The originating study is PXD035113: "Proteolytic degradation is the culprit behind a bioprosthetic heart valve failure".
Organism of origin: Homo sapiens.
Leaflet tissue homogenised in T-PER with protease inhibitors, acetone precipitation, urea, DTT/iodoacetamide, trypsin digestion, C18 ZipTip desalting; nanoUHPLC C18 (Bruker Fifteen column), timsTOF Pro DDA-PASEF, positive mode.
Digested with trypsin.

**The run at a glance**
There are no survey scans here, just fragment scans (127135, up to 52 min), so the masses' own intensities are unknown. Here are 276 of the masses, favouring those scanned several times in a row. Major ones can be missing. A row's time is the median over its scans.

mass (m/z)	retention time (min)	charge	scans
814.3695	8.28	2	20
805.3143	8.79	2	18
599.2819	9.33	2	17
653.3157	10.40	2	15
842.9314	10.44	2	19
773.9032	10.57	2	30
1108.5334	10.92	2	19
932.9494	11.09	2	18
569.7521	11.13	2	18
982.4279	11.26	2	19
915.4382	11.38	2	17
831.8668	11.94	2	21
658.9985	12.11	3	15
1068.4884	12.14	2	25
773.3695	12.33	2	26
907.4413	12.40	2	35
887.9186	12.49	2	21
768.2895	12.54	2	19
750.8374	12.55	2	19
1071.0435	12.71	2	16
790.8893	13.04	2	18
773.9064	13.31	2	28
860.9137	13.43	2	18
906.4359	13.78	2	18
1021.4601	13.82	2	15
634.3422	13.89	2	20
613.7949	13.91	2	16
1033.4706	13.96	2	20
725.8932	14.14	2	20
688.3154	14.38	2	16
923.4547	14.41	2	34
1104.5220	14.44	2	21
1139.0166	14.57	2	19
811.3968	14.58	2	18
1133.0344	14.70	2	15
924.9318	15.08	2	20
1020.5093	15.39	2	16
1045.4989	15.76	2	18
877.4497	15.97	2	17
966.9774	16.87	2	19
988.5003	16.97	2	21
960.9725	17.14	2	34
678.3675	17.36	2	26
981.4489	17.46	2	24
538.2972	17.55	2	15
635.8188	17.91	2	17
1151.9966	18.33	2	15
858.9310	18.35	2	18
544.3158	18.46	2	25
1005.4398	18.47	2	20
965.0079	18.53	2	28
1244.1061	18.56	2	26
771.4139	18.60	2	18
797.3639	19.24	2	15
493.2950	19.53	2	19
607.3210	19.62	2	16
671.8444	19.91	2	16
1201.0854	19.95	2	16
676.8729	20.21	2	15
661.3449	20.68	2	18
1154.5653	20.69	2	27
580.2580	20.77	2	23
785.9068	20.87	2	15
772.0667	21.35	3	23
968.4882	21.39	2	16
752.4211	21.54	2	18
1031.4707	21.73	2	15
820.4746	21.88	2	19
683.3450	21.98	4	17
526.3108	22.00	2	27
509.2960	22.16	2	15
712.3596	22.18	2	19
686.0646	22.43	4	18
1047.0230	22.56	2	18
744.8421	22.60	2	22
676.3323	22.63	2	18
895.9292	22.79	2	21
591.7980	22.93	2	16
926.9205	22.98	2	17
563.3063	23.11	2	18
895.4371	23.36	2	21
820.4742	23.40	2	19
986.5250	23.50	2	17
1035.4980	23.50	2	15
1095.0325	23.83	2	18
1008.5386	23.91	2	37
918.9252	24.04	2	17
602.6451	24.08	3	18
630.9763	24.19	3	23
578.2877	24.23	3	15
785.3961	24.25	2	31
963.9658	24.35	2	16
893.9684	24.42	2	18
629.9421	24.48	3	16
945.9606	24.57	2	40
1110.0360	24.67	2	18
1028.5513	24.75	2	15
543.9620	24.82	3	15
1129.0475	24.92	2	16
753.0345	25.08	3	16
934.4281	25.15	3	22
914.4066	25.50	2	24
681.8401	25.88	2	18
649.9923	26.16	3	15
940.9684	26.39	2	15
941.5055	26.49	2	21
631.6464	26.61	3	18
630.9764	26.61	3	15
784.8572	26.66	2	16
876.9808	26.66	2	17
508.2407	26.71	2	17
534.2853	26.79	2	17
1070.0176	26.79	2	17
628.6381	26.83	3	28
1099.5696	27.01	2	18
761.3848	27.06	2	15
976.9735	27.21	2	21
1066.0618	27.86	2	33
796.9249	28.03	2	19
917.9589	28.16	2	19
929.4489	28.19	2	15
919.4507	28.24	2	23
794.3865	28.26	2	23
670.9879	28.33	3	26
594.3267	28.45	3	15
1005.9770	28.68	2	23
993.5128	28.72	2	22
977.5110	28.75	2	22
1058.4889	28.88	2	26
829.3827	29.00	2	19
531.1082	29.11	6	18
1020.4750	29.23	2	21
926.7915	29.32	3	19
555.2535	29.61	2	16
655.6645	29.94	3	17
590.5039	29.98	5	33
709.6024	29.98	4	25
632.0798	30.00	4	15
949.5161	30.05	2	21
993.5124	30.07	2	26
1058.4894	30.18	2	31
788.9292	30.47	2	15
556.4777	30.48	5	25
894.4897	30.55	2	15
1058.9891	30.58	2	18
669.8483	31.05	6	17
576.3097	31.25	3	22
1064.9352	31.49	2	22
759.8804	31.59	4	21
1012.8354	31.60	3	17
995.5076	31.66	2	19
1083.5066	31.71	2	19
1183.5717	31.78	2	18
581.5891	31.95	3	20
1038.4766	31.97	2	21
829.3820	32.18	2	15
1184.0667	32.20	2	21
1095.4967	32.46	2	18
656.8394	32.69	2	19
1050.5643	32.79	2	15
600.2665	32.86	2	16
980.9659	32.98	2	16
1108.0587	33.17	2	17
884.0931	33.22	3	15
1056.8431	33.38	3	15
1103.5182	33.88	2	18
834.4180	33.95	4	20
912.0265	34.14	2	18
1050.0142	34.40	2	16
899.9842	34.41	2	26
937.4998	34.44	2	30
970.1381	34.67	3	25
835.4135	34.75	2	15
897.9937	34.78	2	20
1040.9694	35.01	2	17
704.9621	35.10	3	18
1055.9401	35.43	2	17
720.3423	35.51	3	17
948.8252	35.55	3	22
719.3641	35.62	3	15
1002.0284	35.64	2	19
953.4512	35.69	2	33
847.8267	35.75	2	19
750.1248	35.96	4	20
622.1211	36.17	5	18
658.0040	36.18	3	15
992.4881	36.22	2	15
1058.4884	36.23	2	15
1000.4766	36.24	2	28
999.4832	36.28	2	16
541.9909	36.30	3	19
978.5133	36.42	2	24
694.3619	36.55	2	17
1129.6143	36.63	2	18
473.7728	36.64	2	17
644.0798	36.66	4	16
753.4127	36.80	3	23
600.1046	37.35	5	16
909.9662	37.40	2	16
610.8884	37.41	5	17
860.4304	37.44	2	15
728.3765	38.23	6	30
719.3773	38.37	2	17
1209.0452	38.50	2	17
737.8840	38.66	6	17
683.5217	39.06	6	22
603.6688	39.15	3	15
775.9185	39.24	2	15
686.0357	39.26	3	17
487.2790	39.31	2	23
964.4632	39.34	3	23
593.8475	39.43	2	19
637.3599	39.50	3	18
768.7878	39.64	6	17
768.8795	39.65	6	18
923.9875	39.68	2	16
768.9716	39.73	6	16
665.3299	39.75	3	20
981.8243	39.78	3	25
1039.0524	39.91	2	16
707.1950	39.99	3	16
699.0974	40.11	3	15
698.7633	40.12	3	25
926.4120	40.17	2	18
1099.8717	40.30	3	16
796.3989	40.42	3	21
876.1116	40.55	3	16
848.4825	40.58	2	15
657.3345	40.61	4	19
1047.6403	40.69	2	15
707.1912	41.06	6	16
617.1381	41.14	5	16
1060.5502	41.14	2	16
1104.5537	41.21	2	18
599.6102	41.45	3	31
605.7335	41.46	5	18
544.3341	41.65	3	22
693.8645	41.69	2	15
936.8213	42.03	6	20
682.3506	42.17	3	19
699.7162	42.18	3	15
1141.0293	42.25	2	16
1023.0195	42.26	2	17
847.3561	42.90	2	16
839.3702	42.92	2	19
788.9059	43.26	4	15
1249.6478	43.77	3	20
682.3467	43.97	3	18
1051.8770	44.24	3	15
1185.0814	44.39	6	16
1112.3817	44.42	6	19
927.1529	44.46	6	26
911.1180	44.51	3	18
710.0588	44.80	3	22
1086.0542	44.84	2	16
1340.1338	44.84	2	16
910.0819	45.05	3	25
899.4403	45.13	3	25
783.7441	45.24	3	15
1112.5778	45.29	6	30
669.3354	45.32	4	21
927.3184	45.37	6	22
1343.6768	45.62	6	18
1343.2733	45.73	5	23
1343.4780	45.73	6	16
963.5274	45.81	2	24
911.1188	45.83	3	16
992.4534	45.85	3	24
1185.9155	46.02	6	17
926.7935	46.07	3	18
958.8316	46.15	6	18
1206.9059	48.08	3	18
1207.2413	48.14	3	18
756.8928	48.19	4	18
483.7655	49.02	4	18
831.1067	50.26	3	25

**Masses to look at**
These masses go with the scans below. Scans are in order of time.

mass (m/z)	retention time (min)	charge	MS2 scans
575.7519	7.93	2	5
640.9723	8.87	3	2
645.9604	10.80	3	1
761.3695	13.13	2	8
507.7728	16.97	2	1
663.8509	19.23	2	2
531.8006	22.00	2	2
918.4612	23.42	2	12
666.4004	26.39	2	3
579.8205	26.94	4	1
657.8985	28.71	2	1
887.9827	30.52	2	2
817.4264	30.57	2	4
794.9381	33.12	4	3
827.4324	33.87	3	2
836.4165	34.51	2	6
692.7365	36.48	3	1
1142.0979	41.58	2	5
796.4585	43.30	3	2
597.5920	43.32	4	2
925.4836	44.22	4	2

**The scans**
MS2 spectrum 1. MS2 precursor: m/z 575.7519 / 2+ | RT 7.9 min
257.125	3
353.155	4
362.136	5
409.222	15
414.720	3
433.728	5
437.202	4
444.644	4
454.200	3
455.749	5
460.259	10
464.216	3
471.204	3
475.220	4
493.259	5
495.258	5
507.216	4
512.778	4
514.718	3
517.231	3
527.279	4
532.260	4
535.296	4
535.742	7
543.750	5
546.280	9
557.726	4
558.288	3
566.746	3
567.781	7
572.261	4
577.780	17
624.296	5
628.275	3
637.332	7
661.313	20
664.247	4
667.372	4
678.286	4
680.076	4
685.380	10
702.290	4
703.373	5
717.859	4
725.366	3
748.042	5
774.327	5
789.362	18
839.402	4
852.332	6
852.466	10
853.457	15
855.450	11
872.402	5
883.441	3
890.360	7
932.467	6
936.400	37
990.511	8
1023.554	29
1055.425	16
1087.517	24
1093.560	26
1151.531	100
Best match: DVM(+15.99)QDHFSR [confident, 99%]
Assignments:
257.125	3	?
353.155	4	?
362.136	5	b(3)
409.222	15	y(3)
414.720	3	?
433.728	5	?
437.202	4	?
444.644	4	?
454.200	3	?
455.749	5	?
460.259	10	?
464.216	3	?
471.204	3	?
475.220	4	?
493.259	5	?
495.258	5	?
507.216	4	?
512.778	4	?
514.718	3	?
517.231	3	?
527.279	4	?
532.260	4	?
535.296	4	?
535.742	7	?
543.750	5	p-CH4SO 2+
546.280	9	y(4)
557.726	4	?
558.288	3	?
566.746	3	p-H2O 2+
567.781	7	?
572.261	4	?
577.780	17	?
624.296	5	?
628.275	3	?
637.332	7	?
661.313	20	y(5)
664.247	4	?
667.372	4	?
678.286	4	b(6)-CH4SO
680.076	4	?
685.380	10	?
702.290	4	?
703.373	5	?
717.859	4	?
725.366	3	?
748.042	5	?
774.327	5	?
789.362	18	y(6)
839.402	4	?
852.332	6	?
852.466	10	?
853.457	15	?
855.450	11	?
872.402	5	y(7)-CH4SO
883.441	3	?
890.360	7	?
932.467	6	?
936.400	37	y(7)
990.511	8	?
1023.554	29	?
1055.425	16	?
1087.517	24	?
1093.560	26	?
1151.531	100	?

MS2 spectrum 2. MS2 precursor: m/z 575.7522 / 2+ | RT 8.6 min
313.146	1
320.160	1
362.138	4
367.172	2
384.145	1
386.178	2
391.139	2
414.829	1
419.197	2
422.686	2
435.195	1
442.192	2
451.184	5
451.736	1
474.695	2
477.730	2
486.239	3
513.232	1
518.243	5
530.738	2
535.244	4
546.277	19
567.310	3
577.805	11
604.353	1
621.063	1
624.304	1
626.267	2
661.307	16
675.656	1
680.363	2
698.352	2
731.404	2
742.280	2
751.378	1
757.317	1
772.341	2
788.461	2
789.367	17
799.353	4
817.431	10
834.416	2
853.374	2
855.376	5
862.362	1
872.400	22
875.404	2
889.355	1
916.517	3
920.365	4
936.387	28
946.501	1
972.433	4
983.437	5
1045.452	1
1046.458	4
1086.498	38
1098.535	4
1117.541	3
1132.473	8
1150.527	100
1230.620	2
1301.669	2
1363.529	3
The same precursor as scan 1. The peaks in common include that scan's b(3), y(4), y(5), y(6) and y(7).
Best match: DVM(+15.99)QDHFSR [confident, 99%]
Assignments:
313.146	1	?
320.160	1	?
362.138	4	b(3)
367.172	2	?
384.145	1	?
386.178	2	y(6)-H2O 2+
391.139	2	?
414.829	1	?
419.197	2	?
422.686	2	?
435.195	1	?
442.192	2	?
451.184	5	?
451.736	1	?
474.695	2	?
477.730	2	?
486.239	3	y(8)-CH4SO 2+
513.232	1	?
518.243	5	y(8) 2+
530.738	2	?
535.244	4	?
546.277	19	y(4)
567.310	3	?
577.805	11	?
604.353	1	?
621.063	1	?
624.304	1	?
626.267	2	?
661.307	16	y(5)
675.656	1	?
680.363	2	?
698.352	2	?
731.404	2	?
742.280	2	b(6)
751.378	1	?
757.317	1	?
772.341	2	y(6)-NH3
788.461	2	?
789.367	17	y(6)
799.353	4	?
817.431	10	?
834.416	2	?
853.374	2	?
855.376	5	?
862.362	1	?
872.400	22	y(7)-CH4SO
875.404	2	?
889.355	1	b(7)
916.517	3	?
920.365	4	?
936.387	28	y(7)
946.501	1	?
972.433	4	?
983.437	5	?
1045.452	1	?
1046.458	4	?
1086.498	38	?
1098.535	4	?
1117.541	3	?
1132.473	8	?
1150.527	100	?
1230.620	2	?
1301.669	2	?
1363.529	3	?

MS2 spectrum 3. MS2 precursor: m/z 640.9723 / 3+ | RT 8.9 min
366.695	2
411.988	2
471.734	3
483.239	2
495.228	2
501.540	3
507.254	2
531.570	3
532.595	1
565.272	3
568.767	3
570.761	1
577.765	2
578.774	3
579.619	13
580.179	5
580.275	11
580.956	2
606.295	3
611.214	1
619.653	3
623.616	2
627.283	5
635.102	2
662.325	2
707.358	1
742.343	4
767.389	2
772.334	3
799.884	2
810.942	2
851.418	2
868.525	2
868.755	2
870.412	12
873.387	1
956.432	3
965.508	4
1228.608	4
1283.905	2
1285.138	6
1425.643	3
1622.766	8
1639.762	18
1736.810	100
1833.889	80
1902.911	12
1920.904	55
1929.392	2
Best match: SPPGVC(+57.02)SRDPTPEQTHR [fairly confident, 90%]
Assignments:
366.695	2	?
411.988	2	?
471.734	3	?
483.239	2	y(8) 2+
495.228	2	?
501.540	3	?
507.254	2	?
531.570	3	?
532.595	1	?
565.272	3	?
568.767	3	b(11)-H2O 2+
570.761	1	?
577.765	2	b(11) 2+
578.774	3	?
579.619	13	?
580.179	5	?
580.275	11	?
580.956	2	?
606.295	3	?
611.214	1	?
619.653	3	?
623.616	2	?
627.283	5	?
635.102	2	?
662.325	2	y(11) 2+
707.358	1	?
742.343	4	y(12) 2+
767.389	2	y(6)
772.334	3	?
799.884	2	?
810.942	2	?
851.418	2	?
868.525	2	?
868.755	2	?
870.412	12	?
873.387	1	?
956.432	3	b(9)
965.508	4	?
1228.608	4	?
1283.905	2	?
1285.138	6	?
1425.643	3	?
1622.766	8	y(14)-NH3
1639.762	18	y(14)
1736.810	100	y(15)
1833.889	80	y(16)
1902.911	12	?
1920.904	55	p
1929.392	2	?

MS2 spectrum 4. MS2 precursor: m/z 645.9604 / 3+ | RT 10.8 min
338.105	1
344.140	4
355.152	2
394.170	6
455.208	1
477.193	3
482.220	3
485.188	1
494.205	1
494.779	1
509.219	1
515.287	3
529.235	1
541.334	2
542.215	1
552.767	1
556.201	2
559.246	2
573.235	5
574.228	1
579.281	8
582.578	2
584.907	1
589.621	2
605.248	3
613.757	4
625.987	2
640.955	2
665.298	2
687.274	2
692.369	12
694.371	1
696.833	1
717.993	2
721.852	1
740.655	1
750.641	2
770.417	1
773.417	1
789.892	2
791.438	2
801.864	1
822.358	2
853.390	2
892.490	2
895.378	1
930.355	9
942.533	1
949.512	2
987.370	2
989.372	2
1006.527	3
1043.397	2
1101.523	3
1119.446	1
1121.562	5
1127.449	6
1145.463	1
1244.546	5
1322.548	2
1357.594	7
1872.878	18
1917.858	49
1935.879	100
Best match: KC(+57.02)HTC(+57.02)QN(+0.98)GGTVILM(+15.99)DGK [confident, 99%]
Assignments:
338.105	1	?
344.140	4	b(5) 2+
355.152	2	?
394.170	6	?
455.208	1	?
477.193	3	?
482.220	3	?
485.188	1	b(8)-H2O 2+
494.205	1	?
494.779	1	?
509.219	1	b(4)-H2O
515.287	3	y(5)-CH4SO
529.235	1	?
541.334	2	?
542.215	1	?
552.767	1	y(11)-NH3 2+
556.201	2	?
559.246	2	?
573.235	5	b(10) 2+
574.228	1	?
579.281	8	y(5)
582.578	2	?
584.907	1	?
589.621	2	?
605.248	3	?
613.757	4	b(11)-H2O 2+
625.987	2	?
640.955	2	?
665.298	2	?
687.274	2	b(5)
692.369	12	y(6)
694.371	1	?
696.833	1	?
717.993	2	?
721.852	1	?
740.655	1	?
750.641	2	?
770.417	1	?
773.417	1	y(7)-H2O
789.892	2	?
791.438	2	y(7)
801.864	1	?
822.358	2	?
853.390	2	?
892.490	2	y(8)
895.378	1	b(16) 2+
930.355	9	b(7)
942.533	1	y(10)-CH4SO
949.512	2	y(9)
987.370	2	b(8)
989.372	2	?
1006.527	3	y(10)
1043.397	2	?
1101.523	3	?
1119.446	1	?
1121.562	5	y(11)
1127.449	6	b(10)-H2O
1145.463	1	b(10)
1244.546	5	b(11)
1322.548	2	?
1357.594	7	b(12)
1872.878	18	?
1917.858	49	?
1935.879	100	p

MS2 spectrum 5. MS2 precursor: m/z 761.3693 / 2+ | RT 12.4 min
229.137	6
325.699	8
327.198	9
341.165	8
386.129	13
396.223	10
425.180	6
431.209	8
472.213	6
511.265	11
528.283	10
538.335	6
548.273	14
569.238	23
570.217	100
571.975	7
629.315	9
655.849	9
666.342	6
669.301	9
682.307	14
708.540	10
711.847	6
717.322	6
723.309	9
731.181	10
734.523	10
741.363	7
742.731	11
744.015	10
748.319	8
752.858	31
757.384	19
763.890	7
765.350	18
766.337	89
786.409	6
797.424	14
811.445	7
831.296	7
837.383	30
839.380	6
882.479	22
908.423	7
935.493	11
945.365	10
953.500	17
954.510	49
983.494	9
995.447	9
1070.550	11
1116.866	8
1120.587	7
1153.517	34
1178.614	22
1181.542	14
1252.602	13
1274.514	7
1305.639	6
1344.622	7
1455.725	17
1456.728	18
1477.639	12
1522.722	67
Best match: QAAVGTSAAPVPSDNH [doubtful, 25%]; else something unlisted [leaning, 75%]
Assignments:
229.137	6	?
325.699	8	?
327.198	9	?
341.165	8	?
386.129	13	?
396.223	10	?
425.180	6	?
431.209	8	?
472.213	6	?
511.265	11	?
528.283	10	b(6)
538.335	6	?
548.273	14	?
569.238	23	y(5)
570.217	100	?
571.975	7	?
629.315	9	?
655.849	9	?
666.342	6	?
669.301	9	?
682.307	14	?
708.540	10	?
711.847	6	?
717.322	6	?
723.309	9	?
731.181	10	?
734.523	10	?
741.363	7	?
742.731	11	?
744.015	10	?
748.319	8	y(7)-NH3
752.858	31	p-NH3 2+
757.384	19	b(9)
763.890	7	?
765.350	18	y(7)
766.337	89	?
786.409	6	?
797.424	14	?
811.445	7	?
831.296	7	?
837.383	30	?
839.380	6	?
882.479	22	?
908.423	7	?
935.493	11	b(11)-H2O
945.365	10	?
953.500	17	b(11)
954.510	49	?
983.494	9	?
995.447	9	?
1070.550	11	?
1116.866	8	?
1120.587	7	?
1153.517	34	?
1178.614	22	?
1181.542	14	?
1252.602	13	b(14)
1274.514	7	?
1305.639	6	?
1344.622	7	?
1455.725	17	?
1456.728	18	?
1477.639	12	?
1522.722	67	?

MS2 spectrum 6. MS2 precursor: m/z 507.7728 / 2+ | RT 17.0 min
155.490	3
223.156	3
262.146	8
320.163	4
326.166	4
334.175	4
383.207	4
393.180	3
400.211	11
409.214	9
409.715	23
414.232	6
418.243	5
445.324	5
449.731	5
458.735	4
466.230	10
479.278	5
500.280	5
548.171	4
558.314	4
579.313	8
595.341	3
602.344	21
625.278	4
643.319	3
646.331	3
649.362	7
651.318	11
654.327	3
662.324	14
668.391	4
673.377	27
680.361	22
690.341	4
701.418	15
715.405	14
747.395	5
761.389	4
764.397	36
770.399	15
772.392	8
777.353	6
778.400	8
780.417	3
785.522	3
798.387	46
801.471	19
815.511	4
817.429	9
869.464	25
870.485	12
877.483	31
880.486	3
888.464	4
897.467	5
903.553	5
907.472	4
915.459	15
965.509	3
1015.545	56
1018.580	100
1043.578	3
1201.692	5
Best match: HIDREFVV [confident, 99%]
Assignments:
155.490	3	?
223.156	3	a(2)
262.146	8	?
320.163	4	?
326.166	4	b(5) 2+
334.175	4	?
383.207	4	?
393.180	3	?
400.211	11	?
409.214	9	?
409.715	23	?
414.232	6	?
418.243	5	?
445.324	5	?
449.731	5	?
458.735	4	?
466.230	10	?
479.278	5	?
500.280	5	?
548.171	4	?
558.314	4	?
579.313	8	?
595.341	3	?
602.344	21	?
625.278	4	?
643.319	3	?
646.331	3	?
649.362	7	y(5)
651.318	11	b(5)
654.327	3	?
662.324	14	?
668.391	4	?
673.377	27	?
680.361	22	?
690.341	4	?
701.418	15	?
715.405	14	?
747.395	5	?
761.389	4	?
764.397	36	y(6)
770.399	15	a(6)
772.392	8	?
777.353	6	?
778.400	8	?
780.417	3	?
785.522	3	?
798.387	46	b(6)
801.471	19	?
815.511	4	?
817.429	9	?
869.464	25	a(7)
870.485	12	?
877.483	31	y(7)
880.486	3	?
888.464	4	?
897.467	5	b(7)
903.553	5	?
907.472	4	?
915.459	15	?
965.509	3	?
1015.545	56	?
1018.580	100	?
1043.578	3	?
1201.692	5	?

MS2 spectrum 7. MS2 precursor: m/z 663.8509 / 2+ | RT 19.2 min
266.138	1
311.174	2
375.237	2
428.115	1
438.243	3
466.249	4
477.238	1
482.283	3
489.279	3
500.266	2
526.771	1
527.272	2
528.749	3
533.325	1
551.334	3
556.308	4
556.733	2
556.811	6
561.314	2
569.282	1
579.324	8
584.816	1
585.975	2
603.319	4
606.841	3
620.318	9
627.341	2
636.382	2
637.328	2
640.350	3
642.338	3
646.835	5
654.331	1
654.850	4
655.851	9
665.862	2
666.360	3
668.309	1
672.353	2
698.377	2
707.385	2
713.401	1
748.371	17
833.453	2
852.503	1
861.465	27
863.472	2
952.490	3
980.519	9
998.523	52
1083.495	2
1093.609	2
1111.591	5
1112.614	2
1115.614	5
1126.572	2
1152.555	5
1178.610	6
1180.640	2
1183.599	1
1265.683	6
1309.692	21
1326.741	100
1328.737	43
Best match: NTLHLQMNSLR [confident, 99%]
Assignments:
266.138	1	?
311.174	2	b(3)-H2O
375.237	2	y(3)
428.115	1	?
438.243	3	?
466.249	4	b(4)
477.238	1	?
482.283	3	?
489.279	3	y(4)
500.266	2	?
526.771	1	?
527.272	2	?
528.749	3	?
533.325	1	?
551.334	3	a(5)
556.308	4	y(9) 2+
556.733	2	?
556.811	6	?
561.314	2	b(5)-H2O
569.282	1	?
579.324	8	b(5)
584.816	1	?
585.975	2	?
603.319	4	?
606.841	3	y(10) 2+
620.318	9	y(5)
627.341	2	?
636.382	2	?
637.328	2	?
640.350	3	?
642.338	3	?
646.835	5	?
654.331	1	?
654.850	4	p-H2O 2+
655.851	9	?
665.862	2	?
666.360	3	?
668.309	1	?
672.353	2	?
698.377	2	?
707.385	2	b(6)
713.401	1	?
748.371	17	y(6)
833.453	2	?
852.503	1	?
861.465	27	y(7)
863.472	2	?
952.490	3	?
980.519	9	y(8)-H2O
998.523	52	y(8)
1083.495	2	?
1093.609	2	y(9)-H2O
1111.591	5	y(9)
1112.614	2	?
1115.614	5	?
1126.572	2	?
1152.555	5	?
1178.610	6	?
1180.640	2	?
1183.599	1	?
1265.683	6	?
1309.692	21	?
1326.741	100	?
1328.737	43	?

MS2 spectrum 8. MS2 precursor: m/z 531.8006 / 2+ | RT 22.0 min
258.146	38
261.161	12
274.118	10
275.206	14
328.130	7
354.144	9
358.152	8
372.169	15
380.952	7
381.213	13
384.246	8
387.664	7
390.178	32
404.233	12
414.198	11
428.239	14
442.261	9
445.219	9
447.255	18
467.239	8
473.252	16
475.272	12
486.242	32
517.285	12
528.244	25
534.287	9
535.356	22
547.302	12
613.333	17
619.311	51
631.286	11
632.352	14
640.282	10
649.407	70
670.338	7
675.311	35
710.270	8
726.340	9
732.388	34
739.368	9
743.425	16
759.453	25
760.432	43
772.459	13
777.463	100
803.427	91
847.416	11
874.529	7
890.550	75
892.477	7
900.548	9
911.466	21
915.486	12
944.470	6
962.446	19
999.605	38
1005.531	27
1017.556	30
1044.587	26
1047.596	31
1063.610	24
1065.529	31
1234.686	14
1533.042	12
Best match: (+57.02)-DLQNFLKK [leaning, 80%]; else D(+57.02)LQNFLKK [doubtful, 10%]
Assignments for the leading candidate:
258.146	38	a(2)
261.161	12	?
274.118	10	?
275.206	14	y(2)
328.130	7	?
354.144	9	?
358.152	8	?
372.169	15	?
380.952	7	?
381.213	13	?
384.246	8	?
387.664	7	?
390.178	32	QNF internal
404.233	12	?
414.198	11	b(3)
428.239	14	?
442.261	9	?
445.219	9	?
447.255	18	?
467.239	8	?
473.252	16	?
475.272	12	?
486.242	32	?
517.285	12	?
528.244	25	b(4)
534.287	9	?
535.356	22	y(4)
547.302	12	?
613.333	17	?
619.311	51	?
631.286	11	?
632.352	14	?
640.282	10	?
649.407	70	y(5)
670.338	7	?
675.311	35	b(5)
710.270	8	?
726.340	9	?
732.388	34	?
739.368	9	?
743.425	16	?
759.453	25	?
760.432	43	y(6)-NH3
772.459	13	?
777.463	100	y(6)
803.427	91	?
847.416	11	?
874.529	7	?
890.550	75	y(7)
892.477	7	?
900.548	9	?
911.466	21	?
915.486	12	?
944.470	6	?
962.446	19	?
999.605	38	?
1005.531	27	?
1017.556	30	?
1044.587	26	?
1047.596	31	?
1063.610	24	?
1065.529	31	?
1234.686	14	?
1533.042	12	?

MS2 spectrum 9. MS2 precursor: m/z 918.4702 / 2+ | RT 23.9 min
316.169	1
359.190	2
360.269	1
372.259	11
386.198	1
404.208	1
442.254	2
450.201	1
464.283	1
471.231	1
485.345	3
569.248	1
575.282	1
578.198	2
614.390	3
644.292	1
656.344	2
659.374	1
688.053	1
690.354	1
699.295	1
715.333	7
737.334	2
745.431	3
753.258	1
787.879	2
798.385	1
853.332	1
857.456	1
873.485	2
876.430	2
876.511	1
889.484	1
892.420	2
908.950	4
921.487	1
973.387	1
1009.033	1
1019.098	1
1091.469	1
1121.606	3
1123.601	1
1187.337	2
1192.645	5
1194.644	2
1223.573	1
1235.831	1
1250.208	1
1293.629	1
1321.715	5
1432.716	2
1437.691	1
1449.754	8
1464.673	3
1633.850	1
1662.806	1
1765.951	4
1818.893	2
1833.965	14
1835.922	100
Best match: AN(+0.98)TVQEATFQMELPKK [fairly confident, 85%]; else something unlisted [doubtful, 15%]
Assignments:
316.169	1	?
359.190	2	?
360.269	1	?
372.259	11	y(3)
386.198	1	?
404.208	1	?
442.254	2	?
450.201	1	?
464.283	1	?
471.231	1	MELP internal
485.345	3	y(4)
569.248	1	?
575.282	1	?
578.198	2	?
614.390	3	y(5)
644.292	1	b(6)
656.344	2	?
659.374	1	?
688.053	1	?
690.354	1	?
699.295	1	?
715.333	7	b(7)
737.334	2	?
745.431	3	y(6)
753.258	1	?
787.879	2	?
798.385	1	?
853.332	1	?
857.456	1	?
873.485	2	y(7)
876.430	2	?
876.511	1	?
889.484	1	?
892.420	2	?
908.950	4	?
921.487	1	?
973.387	1	?
1009.033	1	?
1019.098	1	?
1091.469	1	?
1121.606	3	y(9)
1123.601	1	?
1187.337	2	?
1192.645	5	y(10)
1194.644	2	?
1223.573	1	?
1235.831	1	?
1250.208	1	?
1293.629	1	?
1321.715	5	?
1432.716	2	y(12)-NH3
1437.691	1	?
1449.754	8	y(12)
1464.673	3	b(13)
1633.850	1	?
1662.806	1	?
1765.951	4	?
1818.893	2	?
1833.965	14	?
1835.922	100	p

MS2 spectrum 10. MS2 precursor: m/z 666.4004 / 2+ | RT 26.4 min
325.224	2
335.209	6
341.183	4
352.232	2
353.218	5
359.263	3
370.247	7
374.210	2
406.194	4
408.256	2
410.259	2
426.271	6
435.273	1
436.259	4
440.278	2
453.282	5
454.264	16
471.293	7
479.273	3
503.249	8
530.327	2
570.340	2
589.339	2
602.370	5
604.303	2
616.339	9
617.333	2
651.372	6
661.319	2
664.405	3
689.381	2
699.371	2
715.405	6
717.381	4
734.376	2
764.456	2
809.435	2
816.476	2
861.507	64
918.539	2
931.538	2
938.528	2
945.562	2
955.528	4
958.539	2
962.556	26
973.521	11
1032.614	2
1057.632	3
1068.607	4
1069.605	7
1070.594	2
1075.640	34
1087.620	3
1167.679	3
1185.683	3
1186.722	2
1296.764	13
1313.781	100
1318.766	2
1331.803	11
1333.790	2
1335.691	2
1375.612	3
Best match: QKLTPLYELVK [confident, 99%]
Assignments:
325.224	2	?
335.209	6	?
341.183	4	?
352.232	2	b(3)-H2O
353.218	5	b(3)-NH3
359.263	3	y(3)
370.247	7	b(3)
374.210	2	PLY internal
406.194	4	LYE internal
408.256	2	?
410.259	2	?
426.271	6	?
435.273	1	?
436.259	4	?
440.278	2	?
453.282	5	b(4)-H2O
454.264	16	b(4)-NH3
471.293	7	b(4)
479.273	3	?
503.249	8	PLYE internal
530.327	2	?
570.340	2	?
589.339	2	?
602.370	5	y(10) 2+
604.303	2	?
616.339	9	?
617.333	2	?
651.372	6	y(5)
661.319	2	?
664.405	3	b(6)-NH3
689.381	2	?
699.371	2	?
715.405	6	PLYELV internal
717.381	4	?
734.376	2	?
764.456	2	y(6)
809.435	2	?
816.476	2	?
861.507	64	y(7)
918.539	2	?
931.538	2	?
938.528	2	?
945.562	2	?
955.528	4	b(8)-H2O
958.539	2	?
962.556	26	y(8)
973.521	11	?
1032.614	2	?
1057.632	3	y(9)-H2O
1068.607	4	b(9)-H2O
1069.605	7	?
1070.594	2	?
1075.640	34	y(9)
1087.620	3	?
1167.679	3	b(10)-H2O
1185.683	3	b(10)
1186.722	2	?
1296.764	13	?
1313.781	100	?
1318.766	2	?
1331.803	11	?
1333.790	2	?
1335.691	2	?
1375.612	3	?

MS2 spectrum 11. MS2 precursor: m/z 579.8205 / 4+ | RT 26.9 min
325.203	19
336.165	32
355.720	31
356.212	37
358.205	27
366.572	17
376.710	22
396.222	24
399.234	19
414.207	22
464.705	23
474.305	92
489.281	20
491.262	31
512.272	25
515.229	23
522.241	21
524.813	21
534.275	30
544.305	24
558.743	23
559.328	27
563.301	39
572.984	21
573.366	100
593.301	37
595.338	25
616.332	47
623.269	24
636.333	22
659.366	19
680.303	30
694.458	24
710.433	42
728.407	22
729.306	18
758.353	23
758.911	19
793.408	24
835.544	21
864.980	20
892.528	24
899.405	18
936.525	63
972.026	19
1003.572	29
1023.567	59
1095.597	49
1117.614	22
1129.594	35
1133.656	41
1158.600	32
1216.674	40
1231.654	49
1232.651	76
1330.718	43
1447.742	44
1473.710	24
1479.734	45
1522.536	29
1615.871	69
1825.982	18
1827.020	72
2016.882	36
Best match: TFKNPLVWVHASPEHVVVTR [confident, 99%]
Assignments:
325.203	19	?
336.165	32	?
355.720	31	y(6) 2+
356.212	37	?
358.205	27	y(3)-NH3
366.572	17	?
376.710	22	?
396.222	24	?
399.234	19	?
414.207	22	?
464.705	23	?
474.305	92	y(4)
489.281	20	?
491.262	31	b(4)
512.272	25	?
515.229	23	?
522.241	21	?
524.813	21	?
534.275	30	?
544.305	24	?
558.743	23	?
559.328	27	?
563.301	39	?
572.984	21	?
573.366	100	y(5)
593.301	37	?
595.338	25	?
616.332	47	y(11) 2+
623.269	24	?
636.333	22	?
659.366	19	?
680.303	30	?
694.458	24	?
710.433	42	y(6)
728.407	22	?
729.306	18	?
758.353	23	?
758.911	19	y(13) 2+
793.408	24	?
835.544	21	?
864.980	20	y(15) 2+
892.528	24	?
899.405	18	?
936.525	63	y(8)
972.026	19	?
1003.572	29	?
1023.567	59	y(9)
1095.597	49	?
1117.614	22	?
1129.594	35	?
1133.656	41	?
1158.600	32	?
1216.674	40	?
1231.654	49	y(11)
1232.651	76	?
1330.718	43	y(12)
1447.742	44	?
1473.710	24	?
1479.734	45	?
1522.536	29	?
1615.871	69	y(14)
1825.982	18	?
1827.020	72	?
2016.882	36	?

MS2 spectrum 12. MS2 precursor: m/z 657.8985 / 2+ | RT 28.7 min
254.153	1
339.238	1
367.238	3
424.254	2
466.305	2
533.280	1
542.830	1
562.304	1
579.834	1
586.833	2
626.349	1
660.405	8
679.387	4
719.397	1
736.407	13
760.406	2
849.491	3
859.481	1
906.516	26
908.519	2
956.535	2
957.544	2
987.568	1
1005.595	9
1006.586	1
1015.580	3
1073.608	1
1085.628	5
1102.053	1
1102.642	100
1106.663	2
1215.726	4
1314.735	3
Best match: VIPVGIGPHANLK [confident, 99%]
Assignments:
254.153	1	PVG internal
339.238	1	?
367.238	3	IPVG internal
424.254	2	PVGIG internal
466.305	2	b(5)
533.280	1	?
542.830	1	?
562.304	1	?
579.834	1	?
586.833	2	?
626.349	1	?
660.405	8	?
679.387	4	y(6)
719.397	1	y(7)-NH3
736.407	13	y(7)
760.406	2	?
849.491	3	y(8)
859.481	1	?
906.516	26	y(9)
908.519	2	?
956.535	2	?
957.544	2	?
987.568	1	?
1005.595	9	y(10)
1006.586	1	?
1015.580	3	?
1073.608	1	?
1085.628	5	y(11)-NH3
1102.053	1	?
1102.642	100	y(11)
1106.663	2	?
1215.726	4	y(12)
1314.735	3	?

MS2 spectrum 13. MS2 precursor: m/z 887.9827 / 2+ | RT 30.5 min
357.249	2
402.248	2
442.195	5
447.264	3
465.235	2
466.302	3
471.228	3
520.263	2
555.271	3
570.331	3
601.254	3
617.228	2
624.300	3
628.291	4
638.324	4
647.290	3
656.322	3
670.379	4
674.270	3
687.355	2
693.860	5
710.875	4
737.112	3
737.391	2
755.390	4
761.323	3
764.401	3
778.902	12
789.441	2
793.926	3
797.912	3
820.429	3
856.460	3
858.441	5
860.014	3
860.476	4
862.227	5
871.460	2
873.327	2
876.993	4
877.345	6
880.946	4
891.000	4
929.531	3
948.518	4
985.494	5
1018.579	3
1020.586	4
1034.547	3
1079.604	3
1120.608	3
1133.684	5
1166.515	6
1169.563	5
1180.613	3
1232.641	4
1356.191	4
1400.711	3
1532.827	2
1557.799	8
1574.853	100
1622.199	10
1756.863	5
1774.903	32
Best match: no confident match

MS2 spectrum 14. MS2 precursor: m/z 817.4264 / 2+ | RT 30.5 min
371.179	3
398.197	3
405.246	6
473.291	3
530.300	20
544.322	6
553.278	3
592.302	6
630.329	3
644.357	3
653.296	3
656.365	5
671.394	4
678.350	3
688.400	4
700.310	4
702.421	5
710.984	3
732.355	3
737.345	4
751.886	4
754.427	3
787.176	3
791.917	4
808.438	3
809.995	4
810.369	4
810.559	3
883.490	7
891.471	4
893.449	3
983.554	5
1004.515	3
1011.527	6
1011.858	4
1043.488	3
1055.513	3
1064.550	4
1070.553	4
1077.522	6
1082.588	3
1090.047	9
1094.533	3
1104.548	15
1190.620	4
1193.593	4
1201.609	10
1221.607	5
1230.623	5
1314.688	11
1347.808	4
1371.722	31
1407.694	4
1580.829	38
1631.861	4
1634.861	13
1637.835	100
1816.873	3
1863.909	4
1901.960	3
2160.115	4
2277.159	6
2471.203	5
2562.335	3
Best match: KIYPTVNC(+57.02)QPLGMI [confident, 99%]
Assignments:
371.179	3	?
398.197	3	?
405.246	6	b(3)
473.291	3	?
530.300	20	y(5)
544.322	6	?
553.278	3	?
592.302	6	b(10)-H2O 2+
630.329	3	?
644.357	3	?
653.296	3	?
656.365	5	?
671.394	4	?
678.350	3	?
688.400	4	?
700.310	4	PTVNC(+57.02)Q internal
702.421	5	b(6)
710.984	3	?
732.355	3	?
737.345	4	?
751.886	4	b(13) 2+
754.427	3	?
787.176	3	?
791.917	4	?
808.438	3	?
809.995	4	?
810.369	4	?
810.559	3	?
883.490	7	?
891.471	4	?
893.449	3	?
983.554	5	?
1004.515	3	?
1011.527	6	?
1011.858	4	?
1043.488	3	?
1055.513	3	?
1064.550	4	?
1070.553	4	?
1077.522	6	?
1082.588	3	?
1090.047	9	?
1094.533	3	?
1104.548	15	b(9)
1190.620	4	?
1193.593	4	?
1201.609	10	b(10)
1221.607	5	?
1230.623	5	?
1314.688	11	b(11)
1347.808	4	?
1371.722	31	b(12)
1407.694	4	?
1580.829	38	?
1631.861	4	?
1634.861	13	?
1637.835	100	?
1816.873	3	?
1863.909	4	?
1901.960	3	?
2160.115	4	?
2277.159	6	?
2471.203	5	?
2562.335	3	?

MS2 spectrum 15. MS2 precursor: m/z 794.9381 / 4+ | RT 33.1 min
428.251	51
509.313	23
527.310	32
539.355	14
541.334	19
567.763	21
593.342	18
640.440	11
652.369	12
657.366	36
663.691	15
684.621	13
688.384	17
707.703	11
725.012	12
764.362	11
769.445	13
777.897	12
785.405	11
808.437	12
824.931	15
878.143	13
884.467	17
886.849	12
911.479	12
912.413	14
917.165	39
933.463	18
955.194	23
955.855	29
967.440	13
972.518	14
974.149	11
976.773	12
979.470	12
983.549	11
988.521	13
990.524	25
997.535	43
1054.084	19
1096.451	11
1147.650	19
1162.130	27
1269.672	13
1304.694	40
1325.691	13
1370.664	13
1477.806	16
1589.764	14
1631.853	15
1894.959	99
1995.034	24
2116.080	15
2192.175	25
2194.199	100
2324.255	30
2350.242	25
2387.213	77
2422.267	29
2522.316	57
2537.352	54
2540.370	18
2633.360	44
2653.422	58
Best match: NTVLVLNTQSLVFVQTDKPMYKPGQTVR [fairly confident, 90%]
Assignments:
428.251	51	b(4)
509.313	23	b(5)-H2O
527.310	32	b(5)
539.355	14	?
541.334	19	?
567.763	21	?
593.342	18	?
640.440	11	?
652.369	12	?
657.366	36	y(6)
663.691	15	?
684.621	13	?
688.384	17	?
707.703	11	?
725.012	12	?
764.362	11	?
769.445	13	?
777.897	12	?
785.405	11	?
808.437	12	y(21) 3+
824.931	15	y(14) 2+
878.143	13	?
884.467	17	?
886.849	12	?
911.479	12	?
912.413	14	?
917.165	39	y(24) 3+
933.463	18	?
955.194	23	?
955.855	29	?
967.440	13	?
972.518	14	?
974.149	11	?
976.773	12	?
979.470	12	?
983.549	11	b(9)
988.521	13	y(17)-H2O 2+
990.524	25	?
997.535	43	y(17) 2+
1054.084	19	y(18) 2+
1096.451	11	?
1147.650	19	?
1162.130	27	?
1269.672	13	?
1304.694	40	y(11)
1325.691	13	y(23) 2+
1370.664	13	?
1477.806	16	?
1589.764	14	?
1631.853	15	y(14)-NH3
1894.959	99	y(16)
1995.034	24	?
2116.080	15	?
2192.175	25	?
2194.199	100	y(19)
2324.255	30	?
2350.242	25	?
2387.213	77	?
2422.267	29	?
2522.316	57	?
2537.352	54	y(22)
2540.370	18	?
2633.360	44	y(23)-NH3
2653.422	58	?

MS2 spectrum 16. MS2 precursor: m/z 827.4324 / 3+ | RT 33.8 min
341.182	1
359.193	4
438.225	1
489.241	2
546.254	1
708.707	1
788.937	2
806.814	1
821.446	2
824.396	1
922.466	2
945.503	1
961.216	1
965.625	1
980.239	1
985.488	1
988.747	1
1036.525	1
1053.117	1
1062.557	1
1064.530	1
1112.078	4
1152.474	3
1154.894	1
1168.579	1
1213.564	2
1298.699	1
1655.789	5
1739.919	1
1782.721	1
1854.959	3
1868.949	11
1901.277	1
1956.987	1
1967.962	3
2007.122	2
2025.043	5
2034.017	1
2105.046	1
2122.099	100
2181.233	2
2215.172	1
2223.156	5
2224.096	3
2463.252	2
Best match: SGLTPGVEYVYTIQVLRDGQER [fairly confident, 90%]
Assignments:
341.182	1	b(4)-H2O
359.193	4	b(4)
438.225	1	?
489.241	2	y(4)
546.254	1	PGVEY internal
708.707	1	?
788.937	2	y(13) 2+
806.814	1	?
821.446	2	?
824.396	1	?
922.466	2	?
945.503	1	?
961.216	1	?
965.625	1	?
980.239	1	?
985.488	1	b(10)-H2O
988.747	1	?
1036.525	1	?
1053.117	1	?
1062.557	1	?
1064.530	1	?
1112.078	4	y(19) 2+
1152.474	3	?
1154.894	1	?
1168.579	1	?
1213.564	2	?
1298.699	1	?
1655.789	5	?
1739.919	1	y(14)
1782.721	1	?
1854.959	3	?
1868.949	11	y(15)
1901.277	1	?
1956.987	1	?
1967.962	3	?
2007.122	2	?
2025.043	5	y(17)
2034.017	1	?
2105.046	1	y(18)-NH3
2122.099	100	y(18)
2181.233	2	?
2215.172	1	?
2223.156	5	y(19)
2224.096	3	?
2463.252	2	?

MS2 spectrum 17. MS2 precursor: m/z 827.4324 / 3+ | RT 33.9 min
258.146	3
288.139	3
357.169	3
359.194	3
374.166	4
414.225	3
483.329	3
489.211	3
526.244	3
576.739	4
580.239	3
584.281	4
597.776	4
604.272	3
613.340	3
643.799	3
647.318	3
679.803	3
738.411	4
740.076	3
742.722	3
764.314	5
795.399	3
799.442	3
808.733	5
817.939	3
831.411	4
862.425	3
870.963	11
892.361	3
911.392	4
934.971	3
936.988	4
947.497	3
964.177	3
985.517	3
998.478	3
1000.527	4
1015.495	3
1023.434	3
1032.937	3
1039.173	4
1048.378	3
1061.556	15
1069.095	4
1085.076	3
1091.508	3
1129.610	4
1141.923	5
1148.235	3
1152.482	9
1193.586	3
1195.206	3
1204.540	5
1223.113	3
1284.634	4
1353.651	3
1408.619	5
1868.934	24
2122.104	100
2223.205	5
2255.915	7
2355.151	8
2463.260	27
Best match: SGLTPGVEYVYTIQVLRDGQER [tentative, 60%]; else something unlisted [tentative, 40%]
Assignments:
258.146	3	b(3)
288.139	3	?
357.169	3	?
359.194	3	b(4)
374.166	4	?
414.225	3	?
483.329	3	?
489.211	3	?
526.244	3	?
576.739	4	?
580.239	3	?
584.281	4	?
597.776	4	?
604.272	3	y(5)
613.340	3	?
643.799	3	?
647.318	3	?
679.803	3	?
738.411	4	?
740.076	3	?
742.722	3	?
764.314	5	?
795.399	3	?
799.442	3	?
808.733	5	?
817.939	3	?
831.411	4	?
862.425	3	?
870.963	11	?
892.361	3	?
911.392	4	?
934.971	3	?
936.988	4	?
947.497	3	?
964.177	3	?
985.517	3	?
998.478	3	?
1000.527	4	?
1015.495	3	?
1023.434	3	?
1032.937	3	?
1039.173	4	?
1048.378	3	?
1061.556	15	y(18) 2+
1069.095	4	?
1085.076	3	?
1091.508	3	?
1129.610	4	?
1141.923	5	?
1148.235	3	?
1152.482	9	?
1193.586	3	?
1195.206	3	?
1204.540	5	?
1223.113	3	?
1284.634	4	?
1353.651	3	?
1408.619	5	?
1868.934	24	?
2122.104	100	y(18)
2223.205	5	?
2255.915	7	?
2355.151	8	?
2463.260	27	?

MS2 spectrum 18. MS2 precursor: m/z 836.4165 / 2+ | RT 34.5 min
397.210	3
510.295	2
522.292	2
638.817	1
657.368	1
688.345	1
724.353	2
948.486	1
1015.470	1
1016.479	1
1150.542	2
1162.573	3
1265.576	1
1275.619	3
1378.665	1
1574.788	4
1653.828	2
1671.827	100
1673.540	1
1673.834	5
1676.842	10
Best match: PPVLDSDGSFFLYSK [confident, 99%]
Assignments:
397.210	3	y(3)
510.295	2	y(4)
522.292	2	b(5)
638.817	1	?
657.368	1	y(5)
688.345	1	?
724.353	2	b(7)
948.486	1	y(8)
1015.470	1	b(10)
1016.479	1	b(10) isotope
1150.542	2	y(10)
1162.573	3	?
1265.576	1	y(11)
1275.619	3	b(12)
1378.665	1	y(12)
1574.788	4	y(14)
1653.828	2	?
1671.827	100	p
1673.540	1	?
1673.834	5	?
1676.842	10	?

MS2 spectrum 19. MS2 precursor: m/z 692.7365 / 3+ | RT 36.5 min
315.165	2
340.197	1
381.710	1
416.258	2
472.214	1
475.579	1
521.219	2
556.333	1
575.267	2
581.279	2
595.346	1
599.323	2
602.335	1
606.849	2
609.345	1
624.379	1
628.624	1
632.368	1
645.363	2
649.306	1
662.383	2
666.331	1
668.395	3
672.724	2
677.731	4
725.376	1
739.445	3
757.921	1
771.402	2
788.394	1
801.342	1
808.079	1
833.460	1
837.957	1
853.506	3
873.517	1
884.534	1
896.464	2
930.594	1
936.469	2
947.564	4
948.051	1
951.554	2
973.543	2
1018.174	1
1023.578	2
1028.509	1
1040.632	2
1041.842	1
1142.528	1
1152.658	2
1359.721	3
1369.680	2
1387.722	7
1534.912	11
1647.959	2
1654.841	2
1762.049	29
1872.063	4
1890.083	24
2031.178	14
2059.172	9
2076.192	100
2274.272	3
Best match: no confident match

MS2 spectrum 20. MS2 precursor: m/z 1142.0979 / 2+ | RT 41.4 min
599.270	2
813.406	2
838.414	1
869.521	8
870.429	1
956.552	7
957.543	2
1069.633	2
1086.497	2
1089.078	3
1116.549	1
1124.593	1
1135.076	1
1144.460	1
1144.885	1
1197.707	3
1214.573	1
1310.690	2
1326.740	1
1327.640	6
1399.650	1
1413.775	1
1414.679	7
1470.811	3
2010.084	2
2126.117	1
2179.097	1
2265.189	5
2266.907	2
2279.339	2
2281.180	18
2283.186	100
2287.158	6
Best match: ASDPLDTLGSEGALSPGGVASLLR [fairly confident, 90%]
Assignments:
599.270	2	b(6)
813.406	2	b(8)
838.414	1	?
869.521	8	y(9)
870.429	1	b(9)
956.552	7	y(10)
957.543	2	?
1069.633	2	y(11)
1086.497	2	b(11)
1089.078	3	?
1116.549	1	?
1124.593	1	?
1135.076	1	?
1144.460	1	?
1144.885	1	?
1197.707	3	y(13)
1214.573	1	b(13)
1310.690	2	?
1326.740	1	y(14)
1327.640	6	b(14)
1399.650	1	?
1413.775	1	y(15)
1414.679	7	b(15)
1470.811	3	y(16)
2010.084	2	y(21)
2126.117	1	?
2179.097	1	?
2265.189	5	?
2266.907	2	?
2279.339	2	?
2281.180	18	?
2283.186	100	p
2287.158	6	?

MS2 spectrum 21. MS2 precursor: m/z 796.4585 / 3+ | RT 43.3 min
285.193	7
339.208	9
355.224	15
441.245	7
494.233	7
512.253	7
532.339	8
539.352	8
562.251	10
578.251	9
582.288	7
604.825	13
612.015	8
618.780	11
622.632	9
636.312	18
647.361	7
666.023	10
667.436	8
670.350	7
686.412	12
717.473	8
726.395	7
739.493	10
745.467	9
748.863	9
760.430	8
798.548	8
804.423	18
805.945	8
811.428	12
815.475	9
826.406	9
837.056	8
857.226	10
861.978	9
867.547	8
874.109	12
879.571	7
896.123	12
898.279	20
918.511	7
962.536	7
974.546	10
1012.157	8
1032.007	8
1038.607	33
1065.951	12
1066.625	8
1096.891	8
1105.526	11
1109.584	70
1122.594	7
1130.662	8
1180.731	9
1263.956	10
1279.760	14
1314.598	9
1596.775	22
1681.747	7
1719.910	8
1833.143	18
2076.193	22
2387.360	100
Best match: AGALQLLLVGDKVPHDLDMLLR [fairly confident, 90%]
Assignments:
285.193	7	?
339.208	9	?
355.224	15	?
441.245	7	b(5)
494.233	7	?
512.253	7	?
532.339	8	?
539.352	8	?
562.251	10	?
578.251	9	?
582.288	7	?
604.825	13	y(10) 2+
612.015	8	?
618.780	11	?
622.632	9	?
636.312	18	?
647.361	7	y(5)
666.023	10	?
667.436	8	?
670.350	7	?
686.412	12	?
717.473	8	?
726.395	7	y(12) 2+
739.493	10	?
745.467	9	?
748.863	9	?
760.430	8	y(6)
798.548	8	?
804.423	18	y(14) 2+
805.945	8	b(16)-NH3 2+
811.428	12	?
815.475	9	?
826.406	9	?
837.056	8	?
857.226	10	?
861.978	9	?
867.547	8	?
874.109	12	?
879.571	7	b(9)
896.123	12	?
898.279	20	?
918.511	7	?
962.536	7	?
974.546	10	?
1012.157	8	?
1032.007	8	?
1038.607	33	?
1065.951	12	?
1066.625	8	?
1096.891	8	?
1105.526	11	?
1109.584	70	y(9)
1122.594	7	?
1130.662	8	?
1180.731	9	?
1263.956	10	?
1279.760	14	?
1314.598	9	?
1596.775	22	?
1681.747	7	?
1719.910	8	?
1833.143	18	?
2076.193	22	?
2387.360	100	p

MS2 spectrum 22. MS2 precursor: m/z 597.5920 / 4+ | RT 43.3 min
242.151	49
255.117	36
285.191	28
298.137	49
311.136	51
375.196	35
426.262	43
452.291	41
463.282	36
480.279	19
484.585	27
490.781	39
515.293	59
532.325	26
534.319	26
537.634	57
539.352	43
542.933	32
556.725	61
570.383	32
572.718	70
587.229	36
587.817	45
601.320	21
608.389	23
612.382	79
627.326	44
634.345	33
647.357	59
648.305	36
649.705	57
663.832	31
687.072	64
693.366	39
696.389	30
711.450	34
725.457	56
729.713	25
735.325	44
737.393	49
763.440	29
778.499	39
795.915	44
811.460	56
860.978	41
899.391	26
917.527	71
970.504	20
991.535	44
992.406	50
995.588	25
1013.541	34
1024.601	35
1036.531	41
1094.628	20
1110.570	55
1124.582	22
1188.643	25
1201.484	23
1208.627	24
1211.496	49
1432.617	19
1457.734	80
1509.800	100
Best match: AGALQLLLVGDKVPHDLDMLLR [fairly confident, 90%]
Assignments:
242.151	49	?
255.117	36	?
285.191	28	?
298.137	49	?
311.136	51	?
375.196	35	?
426.262	43	?
452.291	41	?
463.282	36	?
480.279	19	?
484.585	27	y(12) 3+
490.781	39	?
515.293	59	y(4)-NH3
532.325	26	y(4)
534.319	26	?
537.634	57	?
539.352	43	?
542.933	32	?
556.725	61	?
570.383	32	?
572.718	70	?
587.229	36	?
587.817	45	?
601.320	21	?
608.389	23	?
612.382	79	?
627.326	44	?
634.345	33	?
647.357	59	y(5)
648.305	36	?
649.705	57	y(17) 3+
663.832	31	?
687.072	64	?
693.366	39	?
696.389	30	?
711.450	34	?
725.457	56	?
729.713	25	?
735.325	44	?
737.393	49	?
763.440	29	?
778.499	39	?
795.915	44	y(14)-NH3 2+
811.460	56	?
860.978	41	y(15) 2+
899.391	26	?
917.527	71	y(16) 2+
970.504	20	?
991.535	44	?
992.406	50	?
995.588	25	?
1013.541	34	?
1024.601	35	?
1036.531	41	?
1094.628	20	y(19) 2+
1110.570	55	?
1124.582	22	?
1188.643	25	?
1201.484	23	?
1208.627	24	y(10)
1211.496	49	?
1432.617	19	?
1457.734	80	?
1509.800	100	?

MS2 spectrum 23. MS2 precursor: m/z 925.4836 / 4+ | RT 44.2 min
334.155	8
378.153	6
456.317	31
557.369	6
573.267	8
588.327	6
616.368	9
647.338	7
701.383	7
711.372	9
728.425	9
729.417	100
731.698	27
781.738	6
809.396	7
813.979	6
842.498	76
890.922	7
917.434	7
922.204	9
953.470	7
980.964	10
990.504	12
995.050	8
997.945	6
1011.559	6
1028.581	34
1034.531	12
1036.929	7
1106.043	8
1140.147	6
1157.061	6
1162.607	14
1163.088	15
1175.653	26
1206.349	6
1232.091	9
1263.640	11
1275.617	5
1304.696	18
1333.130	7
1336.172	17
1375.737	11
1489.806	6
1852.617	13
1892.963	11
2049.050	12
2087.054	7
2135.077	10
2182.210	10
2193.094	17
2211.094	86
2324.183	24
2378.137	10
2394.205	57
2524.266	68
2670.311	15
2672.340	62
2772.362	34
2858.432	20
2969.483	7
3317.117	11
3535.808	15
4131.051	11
Best match: VIEKFPAPVHIC(+57.02)VSWESSSGIAEFWIN(+0.98)GTPLVK [fairly confident, 85%]; else something unlisted [doubtful, 15%]
Assignments:
334.155	8	FW internal
378.153	6	?
456.317	31	y(4)
557.369	6	y(5)
573.267	8	?
588.327	6	y(10) 2+
616.368	9	b(11) 2+
647.338	7	?
701.383	7	?
711.372	9	?
728.425	9	?
729.417	100	y(7)
731.698	27	?
781.738	6	?
809.396	7	?
813.979	6	?
842.498	76	y(8)
890.922	7	?
917.434	7	?
922.204	9	?
953.470	7	?
980.964	10	?
990.504	12	b(17) 2+
995.050	8	?
997.945	6	?
1011.559	6	y(9)-NH3
1028.581	34	y(9)
1034.531	12	?
1036.929	7	?
1106.043	8	b(20) 2+
1140.147	6	?
1157.061	6	?
1162.607	14	b(21) 2+
1163.088	15	?
1175.653	26	y(10)
1206.349	6	?
1232.091	9	?
1263.640	11	?
1275.617	5	?
1304.696	18	y(11)
1333.130	7	?
1336.172	17	b(24) 2+
1375.737	11	y(12)
1489.806	6	?
1852.617	13	?
1892.963	11	b(16)
2049.050	12	b(18)-H2O
2087.054	7	?
2135.077	10	?
2182.210	10	?
2193.094	17	b(20)-H2O
2211.094	86	b(20)
2324.183	24	b(21)
2378.137	10	?
2394.205	57	?
2524.266	68	b(23)
2670.311	15	?
2672.340	62	?
2772.362	34	?
2858.432	20	?
2969.483	7	?
3317.117	11	?
3535.808	15	b(32)-NH3
4131.051	11	?

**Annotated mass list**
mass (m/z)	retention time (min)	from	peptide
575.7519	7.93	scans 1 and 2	DVM(+15.99)QDHFSR
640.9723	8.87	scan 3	SPPGVC(+57.02)SRDPTPEQTHR
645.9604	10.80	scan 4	KC(+57.02)HTC(+57.02)QN(+0.98)GGTVILM(+15.99)DGK
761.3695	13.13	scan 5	QAAVGTSAAPVPSDNH (only a guess)
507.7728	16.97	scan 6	HIDREFVV
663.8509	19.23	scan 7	NTLHLQMNSLR
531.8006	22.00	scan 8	(+57.02)-DLQNFLKK (site uncertain)
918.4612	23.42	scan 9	AN(+0.98)TVQEATFQMELPKK
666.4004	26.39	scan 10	QKLTPLYELVK
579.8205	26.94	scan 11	TFKNPLVWVHASPEHVVVTR
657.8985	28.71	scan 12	VIPVGIGPHANLK
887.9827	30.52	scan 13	unknown
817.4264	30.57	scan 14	KIYPTVNC(+57.02)QPLGMI
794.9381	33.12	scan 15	NTVLVLNTQSLVFVQTDKPMYKPGQTVR
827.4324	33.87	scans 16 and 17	SGLTPGVEYVYTIQVLRDGQER
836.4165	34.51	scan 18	PPVLDSDGSFFLYSK
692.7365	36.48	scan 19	unknown
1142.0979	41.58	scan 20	ASDPLDTLGSEGALSPGGVASLLR
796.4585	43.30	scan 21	AGALQLLLVGDKVPHDLDMLLR
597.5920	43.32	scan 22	AGALQLLLVGDKVPHDLDMLLR
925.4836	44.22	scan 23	VIEKFPAPVHIC(+57.02)VSWESSSGIAEFWIN(+0.98)GTPLVK